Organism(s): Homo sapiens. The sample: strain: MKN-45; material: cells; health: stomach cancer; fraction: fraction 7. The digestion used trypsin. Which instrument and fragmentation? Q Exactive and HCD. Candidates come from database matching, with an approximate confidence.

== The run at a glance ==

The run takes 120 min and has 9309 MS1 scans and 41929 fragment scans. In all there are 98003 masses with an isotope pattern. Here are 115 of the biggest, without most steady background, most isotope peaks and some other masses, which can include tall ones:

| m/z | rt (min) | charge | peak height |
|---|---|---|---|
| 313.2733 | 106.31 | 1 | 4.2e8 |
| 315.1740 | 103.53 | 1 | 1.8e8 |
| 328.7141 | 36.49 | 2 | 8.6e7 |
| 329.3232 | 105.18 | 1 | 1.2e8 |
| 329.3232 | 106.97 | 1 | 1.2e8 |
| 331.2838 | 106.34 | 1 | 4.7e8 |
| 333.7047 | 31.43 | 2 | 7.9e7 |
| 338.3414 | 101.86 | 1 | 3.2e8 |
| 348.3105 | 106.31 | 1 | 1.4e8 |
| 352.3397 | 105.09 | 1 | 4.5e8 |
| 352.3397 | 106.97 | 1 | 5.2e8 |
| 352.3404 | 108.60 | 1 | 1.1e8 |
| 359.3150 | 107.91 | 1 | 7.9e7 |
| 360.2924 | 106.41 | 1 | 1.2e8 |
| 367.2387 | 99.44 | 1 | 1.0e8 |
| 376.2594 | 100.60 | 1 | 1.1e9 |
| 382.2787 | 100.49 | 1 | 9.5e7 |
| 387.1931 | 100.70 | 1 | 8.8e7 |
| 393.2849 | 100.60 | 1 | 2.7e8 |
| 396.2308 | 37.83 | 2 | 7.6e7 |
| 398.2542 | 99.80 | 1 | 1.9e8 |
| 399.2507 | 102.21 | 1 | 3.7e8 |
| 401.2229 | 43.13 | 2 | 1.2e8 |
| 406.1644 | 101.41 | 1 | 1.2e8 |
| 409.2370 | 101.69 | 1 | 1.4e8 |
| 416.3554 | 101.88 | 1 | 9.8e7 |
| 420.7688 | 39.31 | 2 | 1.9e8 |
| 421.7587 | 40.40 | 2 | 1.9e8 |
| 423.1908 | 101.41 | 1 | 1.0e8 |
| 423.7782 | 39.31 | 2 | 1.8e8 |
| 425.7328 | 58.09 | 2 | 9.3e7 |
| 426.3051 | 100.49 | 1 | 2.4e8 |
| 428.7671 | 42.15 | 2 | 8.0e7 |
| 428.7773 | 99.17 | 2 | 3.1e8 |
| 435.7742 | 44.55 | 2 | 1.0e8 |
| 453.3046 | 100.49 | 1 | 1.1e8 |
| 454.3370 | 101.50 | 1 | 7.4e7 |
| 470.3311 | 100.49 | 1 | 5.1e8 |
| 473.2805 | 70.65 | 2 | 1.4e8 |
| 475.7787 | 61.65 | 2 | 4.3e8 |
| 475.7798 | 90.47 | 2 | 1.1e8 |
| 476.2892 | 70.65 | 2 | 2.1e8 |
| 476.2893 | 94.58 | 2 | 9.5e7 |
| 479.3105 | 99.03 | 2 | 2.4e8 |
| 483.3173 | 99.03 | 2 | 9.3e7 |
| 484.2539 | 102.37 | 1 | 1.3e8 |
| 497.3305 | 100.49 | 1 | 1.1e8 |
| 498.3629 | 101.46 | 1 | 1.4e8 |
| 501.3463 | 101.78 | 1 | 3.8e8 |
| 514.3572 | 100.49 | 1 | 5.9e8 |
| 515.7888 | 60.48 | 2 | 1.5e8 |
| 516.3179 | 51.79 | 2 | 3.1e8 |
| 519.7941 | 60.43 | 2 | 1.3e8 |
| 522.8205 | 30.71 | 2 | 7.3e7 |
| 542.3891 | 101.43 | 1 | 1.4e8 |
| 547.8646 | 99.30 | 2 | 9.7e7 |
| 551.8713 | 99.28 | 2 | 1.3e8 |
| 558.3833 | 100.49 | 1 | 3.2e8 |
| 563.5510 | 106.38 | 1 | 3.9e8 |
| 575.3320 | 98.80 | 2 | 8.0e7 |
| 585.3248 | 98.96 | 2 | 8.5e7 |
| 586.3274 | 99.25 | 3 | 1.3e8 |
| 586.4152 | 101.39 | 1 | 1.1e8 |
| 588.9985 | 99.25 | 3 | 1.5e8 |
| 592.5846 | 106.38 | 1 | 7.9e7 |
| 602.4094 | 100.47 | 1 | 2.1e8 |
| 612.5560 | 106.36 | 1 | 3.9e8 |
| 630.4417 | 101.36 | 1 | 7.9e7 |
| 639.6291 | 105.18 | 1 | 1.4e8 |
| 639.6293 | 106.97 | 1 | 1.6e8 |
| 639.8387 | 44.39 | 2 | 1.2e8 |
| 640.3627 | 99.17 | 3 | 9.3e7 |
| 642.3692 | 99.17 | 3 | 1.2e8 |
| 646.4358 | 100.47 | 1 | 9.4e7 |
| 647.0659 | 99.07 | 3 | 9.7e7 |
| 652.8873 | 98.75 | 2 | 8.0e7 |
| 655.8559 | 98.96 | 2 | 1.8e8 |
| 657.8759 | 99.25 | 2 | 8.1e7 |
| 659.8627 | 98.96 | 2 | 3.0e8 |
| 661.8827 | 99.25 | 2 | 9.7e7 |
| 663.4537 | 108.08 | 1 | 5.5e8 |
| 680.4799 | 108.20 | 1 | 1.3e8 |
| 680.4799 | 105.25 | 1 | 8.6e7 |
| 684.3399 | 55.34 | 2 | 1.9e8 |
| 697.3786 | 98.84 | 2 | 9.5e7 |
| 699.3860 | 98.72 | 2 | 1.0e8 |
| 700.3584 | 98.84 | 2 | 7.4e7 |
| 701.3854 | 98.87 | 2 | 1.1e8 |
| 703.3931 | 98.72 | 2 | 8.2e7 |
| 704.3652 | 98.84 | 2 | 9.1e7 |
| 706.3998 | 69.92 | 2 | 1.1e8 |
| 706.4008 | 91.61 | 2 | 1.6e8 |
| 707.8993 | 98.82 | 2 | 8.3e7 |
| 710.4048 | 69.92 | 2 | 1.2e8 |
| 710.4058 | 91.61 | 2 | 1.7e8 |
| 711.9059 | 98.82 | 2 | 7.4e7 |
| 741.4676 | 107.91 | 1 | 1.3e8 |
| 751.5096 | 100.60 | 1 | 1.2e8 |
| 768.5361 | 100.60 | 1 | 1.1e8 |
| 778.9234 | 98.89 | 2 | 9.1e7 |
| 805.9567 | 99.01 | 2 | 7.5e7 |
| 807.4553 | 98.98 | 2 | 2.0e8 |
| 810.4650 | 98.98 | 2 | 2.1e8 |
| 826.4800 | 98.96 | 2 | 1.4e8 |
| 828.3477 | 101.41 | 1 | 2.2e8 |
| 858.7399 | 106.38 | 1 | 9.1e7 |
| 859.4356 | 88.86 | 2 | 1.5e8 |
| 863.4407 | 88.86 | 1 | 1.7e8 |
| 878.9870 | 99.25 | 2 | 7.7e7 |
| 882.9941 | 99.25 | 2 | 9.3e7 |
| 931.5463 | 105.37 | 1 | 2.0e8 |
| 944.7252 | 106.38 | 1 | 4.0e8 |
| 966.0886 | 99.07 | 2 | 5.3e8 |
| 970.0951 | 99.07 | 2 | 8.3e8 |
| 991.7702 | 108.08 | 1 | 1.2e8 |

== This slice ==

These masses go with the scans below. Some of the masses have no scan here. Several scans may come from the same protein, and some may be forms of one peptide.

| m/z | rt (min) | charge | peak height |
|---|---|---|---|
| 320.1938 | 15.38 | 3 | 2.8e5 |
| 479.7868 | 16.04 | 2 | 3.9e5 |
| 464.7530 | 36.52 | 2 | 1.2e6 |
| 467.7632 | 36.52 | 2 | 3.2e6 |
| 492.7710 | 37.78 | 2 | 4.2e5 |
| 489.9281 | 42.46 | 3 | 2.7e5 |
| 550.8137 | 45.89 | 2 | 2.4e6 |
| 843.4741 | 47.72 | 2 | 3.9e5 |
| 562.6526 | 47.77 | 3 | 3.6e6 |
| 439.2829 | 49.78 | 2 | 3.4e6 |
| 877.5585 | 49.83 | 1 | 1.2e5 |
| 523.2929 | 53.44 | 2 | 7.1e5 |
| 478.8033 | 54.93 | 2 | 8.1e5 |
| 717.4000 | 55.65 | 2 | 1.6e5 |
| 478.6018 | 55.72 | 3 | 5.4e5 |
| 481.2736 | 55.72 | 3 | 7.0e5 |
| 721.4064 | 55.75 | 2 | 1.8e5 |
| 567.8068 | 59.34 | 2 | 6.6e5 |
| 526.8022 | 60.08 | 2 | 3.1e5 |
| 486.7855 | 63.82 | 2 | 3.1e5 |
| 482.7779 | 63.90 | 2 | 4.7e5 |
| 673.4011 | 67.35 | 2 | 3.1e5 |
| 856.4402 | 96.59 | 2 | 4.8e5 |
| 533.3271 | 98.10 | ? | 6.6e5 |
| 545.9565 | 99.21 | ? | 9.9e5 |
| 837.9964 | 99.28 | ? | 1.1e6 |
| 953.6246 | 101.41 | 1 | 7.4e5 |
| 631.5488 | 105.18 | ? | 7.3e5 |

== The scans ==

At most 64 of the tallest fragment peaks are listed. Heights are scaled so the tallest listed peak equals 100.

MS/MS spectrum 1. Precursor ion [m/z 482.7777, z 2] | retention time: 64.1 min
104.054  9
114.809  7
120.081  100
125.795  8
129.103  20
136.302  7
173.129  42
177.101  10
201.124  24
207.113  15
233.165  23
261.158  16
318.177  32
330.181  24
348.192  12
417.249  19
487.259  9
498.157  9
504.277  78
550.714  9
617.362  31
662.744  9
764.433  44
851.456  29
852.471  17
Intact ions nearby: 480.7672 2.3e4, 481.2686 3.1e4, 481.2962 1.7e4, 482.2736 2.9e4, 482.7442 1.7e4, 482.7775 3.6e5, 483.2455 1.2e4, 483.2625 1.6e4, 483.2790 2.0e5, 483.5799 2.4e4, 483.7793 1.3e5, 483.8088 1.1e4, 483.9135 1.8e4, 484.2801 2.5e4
Likeliest peptide: LSFISVGNK
Match confidence: 0.99
Other candidates: -
From: Unconventional myosin-VI (MYO6, Q9UM54)
Ion assignments: 120.081: imm F, 129.103: y1-H2O, 173.129: a2, 201.124: b2, 261.158: y2, 318.177: y3, 330.181: b3-H2O, 348.192: b3, 417.249: y4, 487.259: y5-NH3, 504.277: y5, 617.362: y6, 764.433: y7, 851.456: y8

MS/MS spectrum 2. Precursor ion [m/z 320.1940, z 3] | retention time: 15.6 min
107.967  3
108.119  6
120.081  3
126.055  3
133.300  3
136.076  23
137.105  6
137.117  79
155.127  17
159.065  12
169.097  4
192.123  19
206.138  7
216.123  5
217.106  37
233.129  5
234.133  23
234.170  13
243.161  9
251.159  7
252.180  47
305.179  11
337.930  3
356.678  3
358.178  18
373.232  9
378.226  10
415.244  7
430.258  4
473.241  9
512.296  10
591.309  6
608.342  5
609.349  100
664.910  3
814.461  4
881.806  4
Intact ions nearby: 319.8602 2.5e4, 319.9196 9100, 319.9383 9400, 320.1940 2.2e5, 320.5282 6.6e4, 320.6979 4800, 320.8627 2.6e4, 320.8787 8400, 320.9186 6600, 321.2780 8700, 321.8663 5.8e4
Likeliest peptide: VNK(+8)PPYPK(+8)
Match confidence: 0.99
Other candidates: -
From: Plastin-3 (PLS3, P13797) (or a close relative)
Ion assignments: 136.076: imm Y, 137.117: y1-H2O, 155.127: y1, 234.170: y2-H2O, 251.159: int. NK(+8), 252.180: y2, 305.179: y5^2+, 358.178: int. PPY, 373.232: y6^2+, 415.244: y3, 430.258: y7^2+, 512.296: y4, 609.349: y5

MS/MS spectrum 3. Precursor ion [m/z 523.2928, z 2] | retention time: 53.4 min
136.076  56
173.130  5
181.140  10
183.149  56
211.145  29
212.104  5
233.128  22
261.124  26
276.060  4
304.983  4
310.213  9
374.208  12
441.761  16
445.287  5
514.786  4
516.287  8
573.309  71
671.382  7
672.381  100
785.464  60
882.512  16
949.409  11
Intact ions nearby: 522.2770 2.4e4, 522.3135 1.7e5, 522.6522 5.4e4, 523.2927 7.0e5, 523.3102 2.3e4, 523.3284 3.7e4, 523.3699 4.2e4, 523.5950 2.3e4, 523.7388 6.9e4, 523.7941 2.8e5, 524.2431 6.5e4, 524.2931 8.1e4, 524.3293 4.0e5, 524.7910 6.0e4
Likeliest peptide: YPIVGYTAR(+6)
Match confidence: 0.99
Other candidates: -
From: Neudesin (NENF, Q9UMX5)
Ion assignments: 136.076: imm Y, 181.140: y1, 183.149: int. PI-CO, 211.145: int. PI, 233.128: a2, 261.124: b2, 310.213: int. PIV, 374.208: b3, 441.761: y8^2+, 514.786: prec-NH3^2+, 516.287: y4, 573.309: y5, 672.381: y6, 785.464: y7, 882.512: y8

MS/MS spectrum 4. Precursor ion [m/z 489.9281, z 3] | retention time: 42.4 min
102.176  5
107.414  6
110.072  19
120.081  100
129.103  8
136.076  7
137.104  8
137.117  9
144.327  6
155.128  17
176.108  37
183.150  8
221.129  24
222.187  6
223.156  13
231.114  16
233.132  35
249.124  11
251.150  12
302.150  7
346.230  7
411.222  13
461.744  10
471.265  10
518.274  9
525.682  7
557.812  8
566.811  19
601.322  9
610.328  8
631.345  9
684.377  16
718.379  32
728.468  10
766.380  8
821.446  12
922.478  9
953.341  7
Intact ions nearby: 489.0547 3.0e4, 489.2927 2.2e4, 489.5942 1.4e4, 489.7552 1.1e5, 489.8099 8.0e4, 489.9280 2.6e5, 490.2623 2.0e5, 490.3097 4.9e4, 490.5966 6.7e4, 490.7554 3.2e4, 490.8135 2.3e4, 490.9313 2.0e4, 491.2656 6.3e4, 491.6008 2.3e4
Likeliest peptide: FTSPLTHNVSGTAK(+8)
Match confidence: 0.99
Other candidates: -
From: GDP-fucose transporter 1 (SLC35C1, Q96A29)
Ion assignments: 110.072: imm H, 120.081: imm F, 137.117: y1-H2O, 155.128: y1, 221.129: a2, 231.114: b2-H2O, 249.124: b2, 411.222: y8^2+, 461.744: y9^2+, 471.265: y5, 557.812: y11-H2O^2+, 566.811: y11^2+, 601.322: y12-H2O^2+, 610.328: y12^2+, 684.377: y7, 766.380: b7-H2O, 821.446: y8, 922.478: y9

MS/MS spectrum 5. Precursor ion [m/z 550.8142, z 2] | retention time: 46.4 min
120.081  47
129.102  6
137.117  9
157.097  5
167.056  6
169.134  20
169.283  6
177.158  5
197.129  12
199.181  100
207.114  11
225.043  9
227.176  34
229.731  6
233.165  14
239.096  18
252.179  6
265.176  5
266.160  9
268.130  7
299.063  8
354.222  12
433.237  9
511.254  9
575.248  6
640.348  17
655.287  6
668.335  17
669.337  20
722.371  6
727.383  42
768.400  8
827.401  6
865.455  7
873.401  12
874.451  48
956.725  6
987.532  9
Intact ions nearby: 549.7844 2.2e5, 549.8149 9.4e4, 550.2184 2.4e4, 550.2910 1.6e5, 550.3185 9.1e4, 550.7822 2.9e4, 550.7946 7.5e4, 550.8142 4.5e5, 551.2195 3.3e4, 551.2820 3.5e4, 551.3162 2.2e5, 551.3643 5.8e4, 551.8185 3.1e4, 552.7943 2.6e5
Likeliest peptide: LLFSNTAAQK(+8)
Match confidence: 0.99
Other candidates: -
From: Paired amphipathic helix protein Sin3a (SIN3A, Q96ST3)
Ion assignments: 120.081: imm F, 137.117: y1-H2O, 199.181: a2, 227.176: b2, 265.176: y2-H2O, 266.160: y2-NH3, 354.222: y3, 640.348: y6, 727.383: y7, 874.451: y8, 987.532: y9

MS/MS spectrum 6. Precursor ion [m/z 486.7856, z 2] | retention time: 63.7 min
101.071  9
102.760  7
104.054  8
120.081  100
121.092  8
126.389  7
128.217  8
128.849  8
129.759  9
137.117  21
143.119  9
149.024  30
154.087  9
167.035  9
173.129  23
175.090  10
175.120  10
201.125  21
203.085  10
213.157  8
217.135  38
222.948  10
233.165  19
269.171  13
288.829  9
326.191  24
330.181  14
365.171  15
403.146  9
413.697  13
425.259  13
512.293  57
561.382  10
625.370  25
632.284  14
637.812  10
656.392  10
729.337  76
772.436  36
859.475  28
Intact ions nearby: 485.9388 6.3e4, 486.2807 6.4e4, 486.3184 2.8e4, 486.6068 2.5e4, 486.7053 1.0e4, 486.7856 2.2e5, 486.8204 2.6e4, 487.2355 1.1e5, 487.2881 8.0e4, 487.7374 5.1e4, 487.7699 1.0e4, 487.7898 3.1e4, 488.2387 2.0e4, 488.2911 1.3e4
Compared with scan 1, the neutral mass is about 8.02 Da heavier. The peaks in common include that scan's b2. Shifted by that mass: that scan's y2 to 269.171, y3 to 326.191, y4 to 425.259, y5 to 512.293, y6 to 625.370.
Likeliest peptide: LSFISVGNK(+8)
Match confidence: 0.99
Other candidates: -
From: Unconventional myosin-VI (MYO6, Q9UM54)
Ion assignments: 120.081: imm F, 137.117: y1-H2O, 173.129: a2, 201.125: b2, 269.171: y2, 326.191: y3, 330.181: b3-H2O, 425.259: y4, 512.293: y5, 625.370: y6, 772.436: y7, 859.475: y8

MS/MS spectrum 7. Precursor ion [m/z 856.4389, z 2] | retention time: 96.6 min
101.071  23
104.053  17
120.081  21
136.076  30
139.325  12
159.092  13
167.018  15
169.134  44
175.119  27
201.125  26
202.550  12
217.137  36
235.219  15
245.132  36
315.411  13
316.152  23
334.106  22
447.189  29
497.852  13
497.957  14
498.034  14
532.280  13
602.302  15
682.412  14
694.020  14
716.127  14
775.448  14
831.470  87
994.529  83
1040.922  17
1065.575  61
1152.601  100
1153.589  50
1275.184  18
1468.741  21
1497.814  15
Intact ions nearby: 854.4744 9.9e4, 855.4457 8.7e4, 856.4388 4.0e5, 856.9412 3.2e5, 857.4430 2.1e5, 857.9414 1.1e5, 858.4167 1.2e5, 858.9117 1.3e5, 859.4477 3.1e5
Likeliest peptide: LMSDLSAYGSSIQALR
Match confidence: 0.90
Other candidates: -
From: Spectrin alpha chain, non-erythrocytic 1 (SPTAN1, Q13813)
Ion assignments: 101.071: imm Q, 104.053: imm M, 136.076: imm Y, 175.119: y1, 201.125: int. LS, 217.137: a2, 245.132: b2, 316.152: int. SDL, 334.106: int. MSD, 447.189: b4, 831.470: y8, 994.529: y9, 1065.575: y10, 1152.601: y11

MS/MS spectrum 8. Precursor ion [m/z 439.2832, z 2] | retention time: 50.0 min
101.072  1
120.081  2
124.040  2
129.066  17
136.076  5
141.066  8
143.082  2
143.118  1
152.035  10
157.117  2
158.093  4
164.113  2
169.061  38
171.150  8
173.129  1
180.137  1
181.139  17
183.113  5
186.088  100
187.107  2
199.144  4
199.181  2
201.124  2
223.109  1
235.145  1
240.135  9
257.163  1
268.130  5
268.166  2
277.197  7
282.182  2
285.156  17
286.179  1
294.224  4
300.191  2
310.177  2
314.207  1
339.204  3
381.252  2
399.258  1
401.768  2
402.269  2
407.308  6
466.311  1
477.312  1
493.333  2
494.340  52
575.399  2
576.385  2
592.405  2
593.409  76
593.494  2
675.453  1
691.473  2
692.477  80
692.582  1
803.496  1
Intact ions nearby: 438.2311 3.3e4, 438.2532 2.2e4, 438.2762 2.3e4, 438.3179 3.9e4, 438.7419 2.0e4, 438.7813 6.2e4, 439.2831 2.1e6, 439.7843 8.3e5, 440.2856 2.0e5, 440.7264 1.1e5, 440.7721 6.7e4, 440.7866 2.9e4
Likeliest peptide: GQVVSLIR(+6)
Match confidence: 0.99
Other candidates: -
From: Calpain-1 catalytic subunit (CAPN1, P07384)
Ion assignments: 101.072: imm Q, 158.093: a2, 164.113: y1-NH3, 169.061: b2-NH3, 171.150: int. VV-CO, 173.129: int. SL-CO, 181.139: y1, 183.113: int. SL-H2O, 186.088: b2, 187.107: int. VS, 199.144: int. VV, 201.124: int. SL, 257.163: a3, 268.130: b3-NH3, 268.166: int. VVS-H2O, 277.197: y2-NH3, 282.182: int. VSL-H2O, 285.156: b3, 286.179: int. VVS, 294.224: y2, 300.191: int. VSL, 314.207: int. SLI, 399.258: int. VVSL, 401.768: y7-H2O^2+, 407.308: y3, 477.312: y4-NH3, 494.340: y4, 575.399: y5-H2O, 576.385: y5-NH3, 593.409: y5, 675.453: y6-NH3, 692.477: y6

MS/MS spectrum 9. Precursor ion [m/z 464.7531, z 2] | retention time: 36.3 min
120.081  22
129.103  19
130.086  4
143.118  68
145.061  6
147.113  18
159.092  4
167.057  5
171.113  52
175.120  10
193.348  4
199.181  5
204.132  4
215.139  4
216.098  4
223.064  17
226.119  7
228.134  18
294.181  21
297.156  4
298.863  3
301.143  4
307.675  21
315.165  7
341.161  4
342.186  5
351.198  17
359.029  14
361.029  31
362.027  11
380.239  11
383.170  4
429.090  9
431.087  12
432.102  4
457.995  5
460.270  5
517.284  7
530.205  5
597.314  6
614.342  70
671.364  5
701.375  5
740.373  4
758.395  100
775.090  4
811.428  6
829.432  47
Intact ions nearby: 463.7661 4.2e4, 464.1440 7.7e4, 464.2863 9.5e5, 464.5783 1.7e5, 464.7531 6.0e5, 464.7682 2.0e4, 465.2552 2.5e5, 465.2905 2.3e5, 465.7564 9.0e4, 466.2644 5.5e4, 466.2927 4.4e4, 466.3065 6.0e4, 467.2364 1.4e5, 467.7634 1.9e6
Likeliest peptide: VAGSPGWVR
Match confidence: 0.99
Other candidates: -
From: Amino acid transporter heavy chain SLC3A2 (SLC3A2, P08195)
Ion assignments: 143.118: a2, 145.061: int. GS, 159.092: imm W, 171.113: b2, 175.120: y1, 216.098: int. AGS, 228.134: b3, 297.156: b4-H2O, 307.675: y5^2+, 315.165: b4, 341.161: int. PGW, 342.186: y6-H2O^2+, 460.270: y3, 517.284: y4, 597.314: y5-NH3, 614.342: y5, 701.375: y6, 758.395: y7, 811.428: y8-H2O, 829.432: y8

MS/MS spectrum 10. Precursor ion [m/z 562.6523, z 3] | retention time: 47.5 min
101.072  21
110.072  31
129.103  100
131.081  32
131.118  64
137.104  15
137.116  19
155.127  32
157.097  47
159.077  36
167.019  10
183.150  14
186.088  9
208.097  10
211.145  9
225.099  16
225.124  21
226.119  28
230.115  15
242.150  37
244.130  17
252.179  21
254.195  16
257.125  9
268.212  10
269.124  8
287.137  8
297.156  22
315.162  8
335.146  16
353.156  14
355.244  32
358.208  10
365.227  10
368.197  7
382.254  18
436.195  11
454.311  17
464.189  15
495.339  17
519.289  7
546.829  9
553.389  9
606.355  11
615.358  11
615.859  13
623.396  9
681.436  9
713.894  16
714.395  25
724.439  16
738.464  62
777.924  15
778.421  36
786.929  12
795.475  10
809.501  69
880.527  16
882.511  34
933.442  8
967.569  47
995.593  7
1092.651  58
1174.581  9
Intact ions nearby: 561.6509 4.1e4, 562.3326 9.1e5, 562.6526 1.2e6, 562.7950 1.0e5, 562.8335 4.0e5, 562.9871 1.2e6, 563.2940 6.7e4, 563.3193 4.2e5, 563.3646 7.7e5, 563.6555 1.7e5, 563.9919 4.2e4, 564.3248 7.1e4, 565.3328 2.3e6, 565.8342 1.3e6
Likeliest peptide: LQQSHPLSATQIQVK(+8)
Match confidence: 0.99
Other candidates: -
From: Spectrin alpha chain, non-erythrocytic 1 (SPTAN1, Q13813)
Ion assignments: 101.072: imm Q, 110.072: imm H, 137.116: y1-H2O, 155.127: y1, 225.124: b2-NH3, 242.150: b2, 254.195: y2, 335.146: int. QSH-H2O, 353.156: int. QSH, 365.227: y3-NH3, 382.254: y3, 495.339: y4, 546.829: y10^2+, 606.355: y11-H2O^2+, 615.358: y11^2+, 615.859: y11^2+ iso1, 623.396: y5, 713.894: y13-H2O^2+, 714.395: y13-NH3^2+, 724.439: y6, 777.924: y14-H2O^2+, 778.421: y14-NH3^2+, 786.929: y14^2+, 795.475: y7, 882.511: y8, 995.593: y9, 1092.651: y10, 1174.581: b11-NH3

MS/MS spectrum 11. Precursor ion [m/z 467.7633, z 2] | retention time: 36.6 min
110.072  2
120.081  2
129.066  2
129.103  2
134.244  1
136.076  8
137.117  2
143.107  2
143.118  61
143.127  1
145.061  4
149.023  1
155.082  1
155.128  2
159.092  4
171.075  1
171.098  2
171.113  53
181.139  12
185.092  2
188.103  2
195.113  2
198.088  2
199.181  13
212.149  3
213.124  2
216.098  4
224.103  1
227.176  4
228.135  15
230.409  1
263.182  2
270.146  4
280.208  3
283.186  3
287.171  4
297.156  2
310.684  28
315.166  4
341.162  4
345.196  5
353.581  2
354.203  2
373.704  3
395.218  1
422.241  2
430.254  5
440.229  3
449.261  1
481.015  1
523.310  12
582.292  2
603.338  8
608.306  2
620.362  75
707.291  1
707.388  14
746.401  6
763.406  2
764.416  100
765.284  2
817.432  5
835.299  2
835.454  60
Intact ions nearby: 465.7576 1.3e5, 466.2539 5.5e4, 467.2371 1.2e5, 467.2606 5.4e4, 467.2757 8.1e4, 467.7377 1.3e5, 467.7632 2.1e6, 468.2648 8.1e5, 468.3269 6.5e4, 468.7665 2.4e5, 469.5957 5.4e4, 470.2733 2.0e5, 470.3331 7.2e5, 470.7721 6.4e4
Against scan 9, the neutral mass is about 6.02 Da heavier. Recurring here: scan 9's b2, b3 and b4. Shifted by that mass, divided by the ion's charge: scan 9's y1 to 181.139, y4 to 523.310, y5 to 620.362, y5^2+ to 310.684, y6 to 707.388.
Likeliest peptide: VAGSPGWVR(+6)
Match confidence: 0.99
Other candidates: -
From: Amino acid transporter heavy chain SLC3A2 (SLC3A2, P08195)
Ion assignments: 129.066: int. AG, 143.118: a2, 145.061: int. GS, 155.082: int. PG, 159.092: imm W, 171.113: b2, 181.139: y1, 185.092: int. SP, 198.088: int. AGS-H2O, 216.098: int. AGS, 228.135: b3, 263.182: y2-NH3, 280.208: y2, 287.171: a4, 297.156: b4-H2O, 310.684: y5^2+, 315.166: b4, 341.162: int. PGW, 345.196: y6-H2O^2+, 354.203: y6^2+, 373.704: y7-H2O^2+, 440.229: int. PGWV, 449.261: y3-NH3, 523.310: y4, 603.338: y5-NH3, 620.362: y5, 707.388: y6, 746.401: y7-H2O, 764.416: y7, 835.454: y8

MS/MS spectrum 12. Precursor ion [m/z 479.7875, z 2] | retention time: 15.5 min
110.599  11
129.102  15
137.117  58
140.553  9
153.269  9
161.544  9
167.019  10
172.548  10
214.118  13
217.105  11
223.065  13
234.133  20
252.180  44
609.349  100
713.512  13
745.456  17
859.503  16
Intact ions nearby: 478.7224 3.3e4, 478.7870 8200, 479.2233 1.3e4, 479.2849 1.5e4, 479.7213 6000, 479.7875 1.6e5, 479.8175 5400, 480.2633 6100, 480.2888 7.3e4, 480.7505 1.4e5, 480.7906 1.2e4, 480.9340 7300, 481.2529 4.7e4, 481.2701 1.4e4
Likeliest peptide: VNK(+8)PPYPK(+8)
Match confidence: 0.99
Other candidates: -
From: Plastin-3 (PLS3, P13797) (or a close relative)
Ion assignments: 137.117: y1-H2O, 214.118: b2, 252.180: y2, 609.349: y5, 745.456: y6, 859.503: y7

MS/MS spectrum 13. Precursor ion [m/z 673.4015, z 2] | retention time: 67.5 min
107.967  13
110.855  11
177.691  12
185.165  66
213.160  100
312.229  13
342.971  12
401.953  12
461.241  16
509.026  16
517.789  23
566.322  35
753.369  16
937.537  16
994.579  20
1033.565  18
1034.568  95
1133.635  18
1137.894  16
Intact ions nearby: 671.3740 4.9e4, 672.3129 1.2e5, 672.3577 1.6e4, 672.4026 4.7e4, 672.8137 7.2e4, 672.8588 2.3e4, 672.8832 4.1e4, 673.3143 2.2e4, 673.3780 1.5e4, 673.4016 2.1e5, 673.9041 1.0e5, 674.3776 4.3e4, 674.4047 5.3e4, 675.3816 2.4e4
Likeliest peptide: VLVPLAAPSMSVR(+6)
Match confidence: 0.55
Other candidates: another sequence or form (0.45)
From: Protein capicua homolog (CIC, Q96RK0), if the peptide is right
Ion assignments: 185.165: a2, 213.160: b2, 312.229: b3, 517.789: y10^2+, 937.537: y9, 1034.568: y10, 1133.635: y11

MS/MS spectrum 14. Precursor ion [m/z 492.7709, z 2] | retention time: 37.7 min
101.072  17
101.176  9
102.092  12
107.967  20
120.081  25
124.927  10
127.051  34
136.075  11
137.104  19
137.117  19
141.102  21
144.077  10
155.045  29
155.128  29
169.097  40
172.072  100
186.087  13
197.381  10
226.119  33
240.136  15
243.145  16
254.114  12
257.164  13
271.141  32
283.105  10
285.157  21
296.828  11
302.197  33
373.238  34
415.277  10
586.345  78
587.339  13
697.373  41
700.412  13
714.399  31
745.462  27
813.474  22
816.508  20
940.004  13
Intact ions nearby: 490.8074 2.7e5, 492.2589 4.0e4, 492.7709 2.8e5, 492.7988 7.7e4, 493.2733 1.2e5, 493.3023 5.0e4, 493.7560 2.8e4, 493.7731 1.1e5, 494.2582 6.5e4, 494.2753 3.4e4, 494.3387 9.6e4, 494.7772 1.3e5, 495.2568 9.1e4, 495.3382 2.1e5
Likeliest peptide: GNVQGNLFK(+8)
Match confidence: 0.99
Other candidates: -
From: Pleckstrin-2 (PLEK2, Q9NYT0)
Ion assignments: 101.072: imm Q, 120.081: imm F, 137.117: y1-H2O, 144.077: a2, 155.045: b2-NH3, 155.128: y1, 172.072: b2, 186.087: int. QG, 243.145: a3, 254.114: b3-NH3, 271.141: b3, 285.157: int. VQG, 302.197: y2, 415.277: y3, 586.345: y5, 697.373: y6-NH3, 714.399: y6, 813.474: y7

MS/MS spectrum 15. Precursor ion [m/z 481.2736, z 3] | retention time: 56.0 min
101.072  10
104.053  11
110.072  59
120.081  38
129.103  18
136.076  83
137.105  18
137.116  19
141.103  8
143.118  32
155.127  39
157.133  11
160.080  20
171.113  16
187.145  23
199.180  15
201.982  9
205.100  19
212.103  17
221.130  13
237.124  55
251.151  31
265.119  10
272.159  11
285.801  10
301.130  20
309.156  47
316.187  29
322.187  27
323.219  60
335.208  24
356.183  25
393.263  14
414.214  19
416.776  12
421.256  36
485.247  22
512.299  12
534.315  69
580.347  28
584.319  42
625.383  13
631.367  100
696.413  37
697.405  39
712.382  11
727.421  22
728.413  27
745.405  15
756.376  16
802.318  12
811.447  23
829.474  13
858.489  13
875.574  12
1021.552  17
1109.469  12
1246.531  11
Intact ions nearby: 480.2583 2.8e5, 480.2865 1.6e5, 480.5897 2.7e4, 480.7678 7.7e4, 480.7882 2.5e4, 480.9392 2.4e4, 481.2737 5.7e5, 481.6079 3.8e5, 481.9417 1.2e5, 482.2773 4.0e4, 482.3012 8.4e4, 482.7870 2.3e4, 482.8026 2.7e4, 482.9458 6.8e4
Likeliest peptide: VAIHYINPPNPAK(+8)
Match confidence: 0.99
Other candidates: -
From: mRNA export factor RAE1 (RAE1, P78406)
Ion assignments: 110.072: imm H, 136.076: imm Y, 137.116: y1-H2O, 143.118: a2, 155.127: y1, 171.113: b2, 212.103: int. NP, 251.151: int. IH, 301.130: int. HY, 309.156: int. NPP, 316.187: y6^2+, 322.187: int. AIH, 323.219: y3, 393.263: a4, 414.214: int. IHY, 421.256: b4, 485.247: int. AIHY, 534.315: y5, 584.319: b5, 631.367: y6, 697.405: b6, 745.405: y7, 811.447: b7, 858.489: y8, 1021.552: y9

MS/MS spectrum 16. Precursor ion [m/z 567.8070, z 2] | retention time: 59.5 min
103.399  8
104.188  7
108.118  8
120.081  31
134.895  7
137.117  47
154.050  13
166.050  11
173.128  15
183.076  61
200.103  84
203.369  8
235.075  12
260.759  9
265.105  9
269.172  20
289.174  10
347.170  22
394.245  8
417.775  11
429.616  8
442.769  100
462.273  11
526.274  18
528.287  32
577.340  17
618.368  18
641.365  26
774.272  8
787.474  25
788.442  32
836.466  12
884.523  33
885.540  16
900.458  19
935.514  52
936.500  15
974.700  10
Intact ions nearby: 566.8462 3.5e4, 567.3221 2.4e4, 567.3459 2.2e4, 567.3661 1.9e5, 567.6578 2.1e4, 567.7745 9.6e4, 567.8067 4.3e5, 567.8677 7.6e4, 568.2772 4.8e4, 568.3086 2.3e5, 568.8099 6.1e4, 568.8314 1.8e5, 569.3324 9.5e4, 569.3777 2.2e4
Likeliest peptide: AQFFLGTTNK(+8)
Match confidence: 0.99
Other candidates: -
From: Armadillo repeat-containing protein 1 (ARMC1, Q9NVT9)
Ion assignments: 120.081: imm F, 137.117: y1-H2O, 183.076: b2-NH3, 200.103: b2, 269.172: y2, 347.170: b3, 528.287: y5, 641.365: y6, 788.442: y7, 935.514: y8

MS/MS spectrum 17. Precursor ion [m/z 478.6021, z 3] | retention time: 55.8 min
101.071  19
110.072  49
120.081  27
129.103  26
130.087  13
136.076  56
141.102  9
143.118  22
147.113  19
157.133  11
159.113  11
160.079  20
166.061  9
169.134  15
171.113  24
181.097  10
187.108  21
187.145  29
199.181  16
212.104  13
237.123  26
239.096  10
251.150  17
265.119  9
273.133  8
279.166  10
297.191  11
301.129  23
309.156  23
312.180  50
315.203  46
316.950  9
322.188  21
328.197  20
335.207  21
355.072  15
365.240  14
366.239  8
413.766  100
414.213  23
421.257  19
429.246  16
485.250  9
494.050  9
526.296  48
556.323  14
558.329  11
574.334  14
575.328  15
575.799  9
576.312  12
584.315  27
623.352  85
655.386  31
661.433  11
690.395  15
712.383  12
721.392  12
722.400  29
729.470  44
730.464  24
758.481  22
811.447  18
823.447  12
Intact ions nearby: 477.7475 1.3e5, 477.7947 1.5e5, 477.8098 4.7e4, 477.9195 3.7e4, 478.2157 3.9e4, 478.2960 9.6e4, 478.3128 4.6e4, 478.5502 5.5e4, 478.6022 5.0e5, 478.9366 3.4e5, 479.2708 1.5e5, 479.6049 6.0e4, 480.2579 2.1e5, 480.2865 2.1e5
Compared with scan 15, this peptide measures about 8.01 Da lighter. Shared peaks include that scan's b2, b4, b5 and b7. Moved by the same mass, divided by the ion's charge: that scan's y1 to 147.113, y3 to 315.203, y5 to 526.296, y6 to 623.352, y6^2+ to 312.180.
Likeliest peptide: VAIHYINPPNPAK
Match confidence: 0.99
Other candidates: -
From: mRNA export factor RAE1 (RAE1, P78406)
Ion assignments: 110.072: imm H, 129.103: y1-H2O, 130.087: y1-NH3, 136.076: imm Y, 143.118: a2, 147.113: y1, 171.113: b2, 297.191: y3-H2O, 309.156: int. NPP, 312.180: y6^2+, 315.203: y3, 322.188: int. AIH, 414.213: int. IHY, 421.257: b4, 429.246: y4, 485.250: int. AIHY, 526.296: y5, 556.323: a5, 575.799: y10^2+, 584.315: b5, 623.352: y6, 811.447: b7

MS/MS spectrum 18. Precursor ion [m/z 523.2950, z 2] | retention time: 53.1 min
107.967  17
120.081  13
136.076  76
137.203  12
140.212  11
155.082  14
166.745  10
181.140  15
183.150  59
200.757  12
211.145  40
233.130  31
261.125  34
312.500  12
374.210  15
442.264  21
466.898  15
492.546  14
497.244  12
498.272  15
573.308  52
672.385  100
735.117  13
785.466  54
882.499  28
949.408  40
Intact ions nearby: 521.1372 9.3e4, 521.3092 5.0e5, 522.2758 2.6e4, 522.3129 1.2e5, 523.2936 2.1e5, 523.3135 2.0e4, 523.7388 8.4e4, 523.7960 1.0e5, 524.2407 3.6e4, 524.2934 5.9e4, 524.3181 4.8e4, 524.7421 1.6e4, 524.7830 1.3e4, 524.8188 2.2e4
Same precursor as scan 3 and at about the same time. The peaks in common include scan 3's b2, b3, y1, y5, y6 and y7.
Likeliest peptide: YPIVGYTAR(+6)
Match confidence: 0.99
Other candidates: -
From: Neudesin (NENF, Q9UMX5)
Ion assignments: 136.076: imm Y, 181.140: y1, 183.150: int. PI-CO, 211.145: int. PI, 233.130: a2, 261.125: b2, 374.210: b3, 498.272: y4-H2O, 573.308: y5, 672.385: y6, 785.466: y7

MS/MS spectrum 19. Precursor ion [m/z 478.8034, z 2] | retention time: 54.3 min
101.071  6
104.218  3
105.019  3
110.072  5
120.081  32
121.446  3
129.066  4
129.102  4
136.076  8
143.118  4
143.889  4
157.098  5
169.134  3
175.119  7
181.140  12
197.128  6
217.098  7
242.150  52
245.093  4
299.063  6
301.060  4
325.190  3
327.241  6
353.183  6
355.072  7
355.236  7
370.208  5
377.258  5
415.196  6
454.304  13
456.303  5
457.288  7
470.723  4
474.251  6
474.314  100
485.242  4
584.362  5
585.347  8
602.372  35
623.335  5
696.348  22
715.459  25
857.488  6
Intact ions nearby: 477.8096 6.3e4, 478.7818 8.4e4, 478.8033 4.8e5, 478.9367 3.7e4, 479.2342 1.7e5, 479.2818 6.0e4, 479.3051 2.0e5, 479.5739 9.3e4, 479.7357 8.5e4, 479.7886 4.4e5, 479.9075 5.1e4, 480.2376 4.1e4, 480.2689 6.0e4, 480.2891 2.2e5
Likeliest peptide: AGLLQPPVR(+6)
Match confidence: 0.99
Other candidates: -
From: Cell division cycle and apoptosis regulator protein 1 (CCAR1, Q8IX12)
Ion assignments: 101.071: a2, 129.066: b2, 169.134: int. PV-CO, 181.140: y1, 197.128: int. PV, 242.150: b3, 327.241: a4, 355.236: b4, 377.258: y3, 456.303: y4-H2O, 457.288: y4-NH3, 474.314: y4, 585.347: y5-NH3, 602.372: y5, 715.459: y6

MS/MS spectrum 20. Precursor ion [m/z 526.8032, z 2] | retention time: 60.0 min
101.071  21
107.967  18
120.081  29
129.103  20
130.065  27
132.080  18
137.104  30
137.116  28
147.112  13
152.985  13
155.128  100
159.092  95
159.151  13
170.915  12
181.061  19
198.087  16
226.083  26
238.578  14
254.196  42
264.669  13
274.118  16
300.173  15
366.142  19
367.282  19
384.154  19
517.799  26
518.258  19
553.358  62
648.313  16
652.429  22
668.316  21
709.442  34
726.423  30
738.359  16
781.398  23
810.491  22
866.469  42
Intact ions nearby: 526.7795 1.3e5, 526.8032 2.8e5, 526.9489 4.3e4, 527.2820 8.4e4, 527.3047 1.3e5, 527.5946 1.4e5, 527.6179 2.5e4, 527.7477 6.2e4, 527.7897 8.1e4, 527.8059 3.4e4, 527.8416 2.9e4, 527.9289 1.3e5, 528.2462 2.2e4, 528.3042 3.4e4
Likeliest peptide: QNTGVWLVK(+8)
Match confidence: 0.99
Other candidates: -
From: General transcription factor IIF subunit 2 (GTF2F2, P13984)
Ion assignments: 101.071: a1, 137.116: y1-H2O, 155.128: y1, 159.092: imm W, 226.083: b2-NH3, 254.196: y2, 300.173: int. WL, 367.282: y3, 384.154: b4-NH3, 517.799: prec-H2O^2+, 553.358: y4, 652.429: y5, 668.316: b6-H2O, 709.442: y6, 781.398: b7-H2O, 810.491: y7

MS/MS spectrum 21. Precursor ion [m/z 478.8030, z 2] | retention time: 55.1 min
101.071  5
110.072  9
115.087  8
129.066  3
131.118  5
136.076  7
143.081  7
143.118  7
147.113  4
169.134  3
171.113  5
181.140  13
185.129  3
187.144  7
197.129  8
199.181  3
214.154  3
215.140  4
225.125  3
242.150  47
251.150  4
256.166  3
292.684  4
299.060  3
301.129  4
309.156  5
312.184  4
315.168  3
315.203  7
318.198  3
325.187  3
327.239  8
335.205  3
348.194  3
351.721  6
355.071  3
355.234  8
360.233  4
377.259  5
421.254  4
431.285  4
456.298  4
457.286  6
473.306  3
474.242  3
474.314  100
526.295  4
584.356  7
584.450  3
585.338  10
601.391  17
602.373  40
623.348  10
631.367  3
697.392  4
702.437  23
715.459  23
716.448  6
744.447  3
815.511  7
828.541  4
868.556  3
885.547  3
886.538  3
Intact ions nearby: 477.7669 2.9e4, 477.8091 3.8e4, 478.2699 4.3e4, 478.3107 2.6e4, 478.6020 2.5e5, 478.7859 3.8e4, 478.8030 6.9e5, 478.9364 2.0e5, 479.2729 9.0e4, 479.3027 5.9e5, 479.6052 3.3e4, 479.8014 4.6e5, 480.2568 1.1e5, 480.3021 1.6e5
The same precursor as scan 19. Shared peaks include that scan's b2, b3, b4, y1, y3, y4, y5 and y6.
Likeliest peptide: AGLLQPPVR(+6)
Match confidence: 0.99
Other candidates: -
From: Cell division cycle and apoptosis regulator protein 1 (CCAR1, Q8IX12)
Ion assignments: 101.071: a2, 129.066: b2, 143.118: int. GL-CO, 169.134: int. PV-CO, 171.113: int. GL, 181.140: y1, 197.129: int. PV, 214.154: a3, 242.150: b3, 327.239: a4, 355.234: b4, 360.233: y3-NH3, 377.259: y3, 457.286: y4-NH3, 474.314: y4, 602.373: y5, 715.459: y6, 828.541: y7

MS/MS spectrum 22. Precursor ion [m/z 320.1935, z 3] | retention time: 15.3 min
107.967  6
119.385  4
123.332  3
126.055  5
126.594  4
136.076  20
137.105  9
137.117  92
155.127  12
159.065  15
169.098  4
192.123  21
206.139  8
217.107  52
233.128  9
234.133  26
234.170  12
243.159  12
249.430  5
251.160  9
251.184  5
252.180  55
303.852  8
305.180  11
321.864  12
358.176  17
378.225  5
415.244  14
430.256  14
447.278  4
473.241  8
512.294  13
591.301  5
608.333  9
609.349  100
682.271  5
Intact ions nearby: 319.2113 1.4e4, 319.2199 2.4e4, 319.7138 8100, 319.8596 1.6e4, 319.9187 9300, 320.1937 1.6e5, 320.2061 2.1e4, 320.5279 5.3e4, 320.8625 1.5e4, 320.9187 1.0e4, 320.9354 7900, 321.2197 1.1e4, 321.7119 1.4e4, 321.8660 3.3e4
The same precursor as scan 2 and at about the same time. Shared peaks include that scan's y1, y2, y3, y4, y5, y5^2+ and y7^2+.
Likeliest peptide: VNK(+8)PPYPK(+8)
Match confidence: 0.99
Other candidates: -
From: Plastin-3 (PLS3, P13797) (or a close relative)
Ion assignments: 126.594: y2^2+, 136.076: imm Y, 137.117: y1-H2O, 155.127: y1, 234.170: y2-H2O, 251.160: int. NK(+8), 252.180: y2, 305.180: y5^2+, 358.176: int. PPY, 415.244: y3, 430.256: y7^2+, 447.278: b4, 512.294: y4, 609.349: y5

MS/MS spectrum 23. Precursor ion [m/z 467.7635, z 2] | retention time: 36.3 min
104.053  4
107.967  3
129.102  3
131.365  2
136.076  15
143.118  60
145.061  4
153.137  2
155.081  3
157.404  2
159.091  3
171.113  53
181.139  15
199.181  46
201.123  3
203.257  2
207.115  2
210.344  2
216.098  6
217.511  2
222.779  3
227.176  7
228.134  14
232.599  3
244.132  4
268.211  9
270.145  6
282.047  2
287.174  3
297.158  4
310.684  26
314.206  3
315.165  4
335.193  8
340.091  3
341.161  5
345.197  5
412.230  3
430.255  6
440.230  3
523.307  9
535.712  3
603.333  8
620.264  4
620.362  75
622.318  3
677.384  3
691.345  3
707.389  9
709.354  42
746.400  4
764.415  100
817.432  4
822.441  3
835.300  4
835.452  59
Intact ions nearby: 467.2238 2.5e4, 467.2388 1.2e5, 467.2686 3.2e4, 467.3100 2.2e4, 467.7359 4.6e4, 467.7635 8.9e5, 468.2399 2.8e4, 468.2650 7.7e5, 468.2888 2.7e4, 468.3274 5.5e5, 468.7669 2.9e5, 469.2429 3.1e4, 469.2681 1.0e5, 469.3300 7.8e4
The same precursor as scan 11 and at about the same time. The peaks in common include that scan's b4, y1, y4, y5, y5^2+, y6, y7 and y8.
Likeliest peptide: VAGSPGWVR(+6)
Match confidence: 0.99
Other candidates: -
From: Amino acid transporter heavy chain SLC3A2 (SLC3A2, P08195)
Ion assignments: 143.118: a2, 145.061: int. GS, 155.081: int. PG, 159.091: imm W, 171.113: b2, 181.139: y1, 216.098: int. AGS, 228.134: b3, 287.174: a4, 297.158: b4-H2O, 310.684: y5^2+, 315.165: b4, 341.161: int. PGW, 345.197: y6-H2O^2+, 440.230: int. PGWV, 523.307: y4, 603.333: y5-NH3, 620.362: y5, 707.389: y6, 746.400: y7-H2O, 764.415: y7, 835.452: y8

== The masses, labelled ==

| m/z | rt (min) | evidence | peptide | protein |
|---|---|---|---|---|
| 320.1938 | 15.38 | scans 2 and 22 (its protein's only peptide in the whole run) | VNK(+8)PPYPK(+8) | PLS3 (or a close relative) (rests on one peptide) |
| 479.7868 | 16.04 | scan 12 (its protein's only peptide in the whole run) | VNK(+8)PPYPK(+8) | PLS3 (or a close relative) (rests on one peptide) |
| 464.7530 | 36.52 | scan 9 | VAGSPGWVR | SLC3A2 |
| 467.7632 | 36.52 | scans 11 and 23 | VAGSPGWVR(+6) | SLC3A2 |
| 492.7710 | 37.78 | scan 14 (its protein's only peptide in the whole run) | GNVQGNLFK(+8) | PLEK2 (rests on one peptide) |
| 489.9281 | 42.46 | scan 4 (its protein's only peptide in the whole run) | FTSPLTHNVSGTAK(+8) | SLC35C1 (rests on one peptide) |
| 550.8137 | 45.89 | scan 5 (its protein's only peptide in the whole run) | LLFSNTAAQK(+8) | SIN3A (rests on one peptide) |
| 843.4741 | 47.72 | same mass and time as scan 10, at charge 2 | LQQSHPLSATQIQVK(+8) | SPTAN1 |
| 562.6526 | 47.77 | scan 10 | LQQSHPLSATQIQVK(+8) | SPTAN1 |
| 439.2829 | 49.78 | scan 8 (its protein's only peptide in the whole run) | GQVVSLIR(+6) | CAPN1 (rests on one peptide) |
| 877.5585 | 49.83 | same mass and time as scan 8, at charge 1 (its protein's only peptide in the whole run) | GQVVSLIR(+6) | CAPN1 (rests on one peptide) |
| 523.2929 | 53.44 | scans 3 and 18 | YPIVGYTAR(+6) | NENF |
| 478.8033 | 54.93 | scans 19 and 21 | AGLLQPPVR(+6) | CCAR1 |
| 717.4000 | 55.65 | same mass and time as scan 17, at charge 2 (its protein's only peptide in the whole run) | VAIHYINPPNPAK | RAE1 (rests on one peptide) |
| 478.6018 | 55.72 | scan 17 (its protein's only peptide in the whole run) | VAIHYINPPNPAK | RAE1 (rests on one peptide) |
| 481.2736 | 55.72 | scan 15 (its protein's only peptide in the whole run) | VAIHYINPPNPAK(+8) | RAE1 (rests on one peptide) |
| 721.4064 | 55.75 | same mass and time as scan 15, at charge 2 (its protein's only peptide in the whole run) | VAIHYINPPNPAK(+8) | RAE1 (rests on one peptide) |
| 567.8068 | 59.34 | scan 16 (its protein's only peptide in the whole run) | AQFFLGTTNK(+8) | ARMC1 (rests on one peptide) |
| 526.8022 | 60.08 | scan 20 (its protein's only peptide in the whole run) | QNTGVWLVK(+8) | GTF2F2 (rests on one peptide) |
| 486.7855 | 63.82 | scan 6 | LSFISVGNK(+8) | MYO6 |
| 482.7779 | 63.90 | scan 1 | LSFISVGNK | MYO6 |
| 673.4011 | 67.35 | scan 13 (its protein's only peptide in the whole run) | VLVPLAAPSMSVR(+6) (uncertain) | CIC, if the peptide is right (rests on one peptide) |
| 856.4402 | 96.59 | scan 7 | LMSDLSAYGSSIQALR | SPTAN1 |
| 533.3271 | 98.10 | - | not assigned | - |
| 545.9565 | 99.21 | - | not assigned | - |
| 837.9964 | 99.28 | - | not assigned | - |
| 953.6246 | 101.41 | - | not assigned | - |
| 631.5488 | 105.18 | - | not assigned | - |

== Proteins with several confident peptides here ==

- Scans 7 and 10: 2 peptides of Spectrin alpha chain, non-erythrocytic 1 (SPTAN1, Q13813). These scans cover residues 321-335 and 935-950 of its 2472 residues.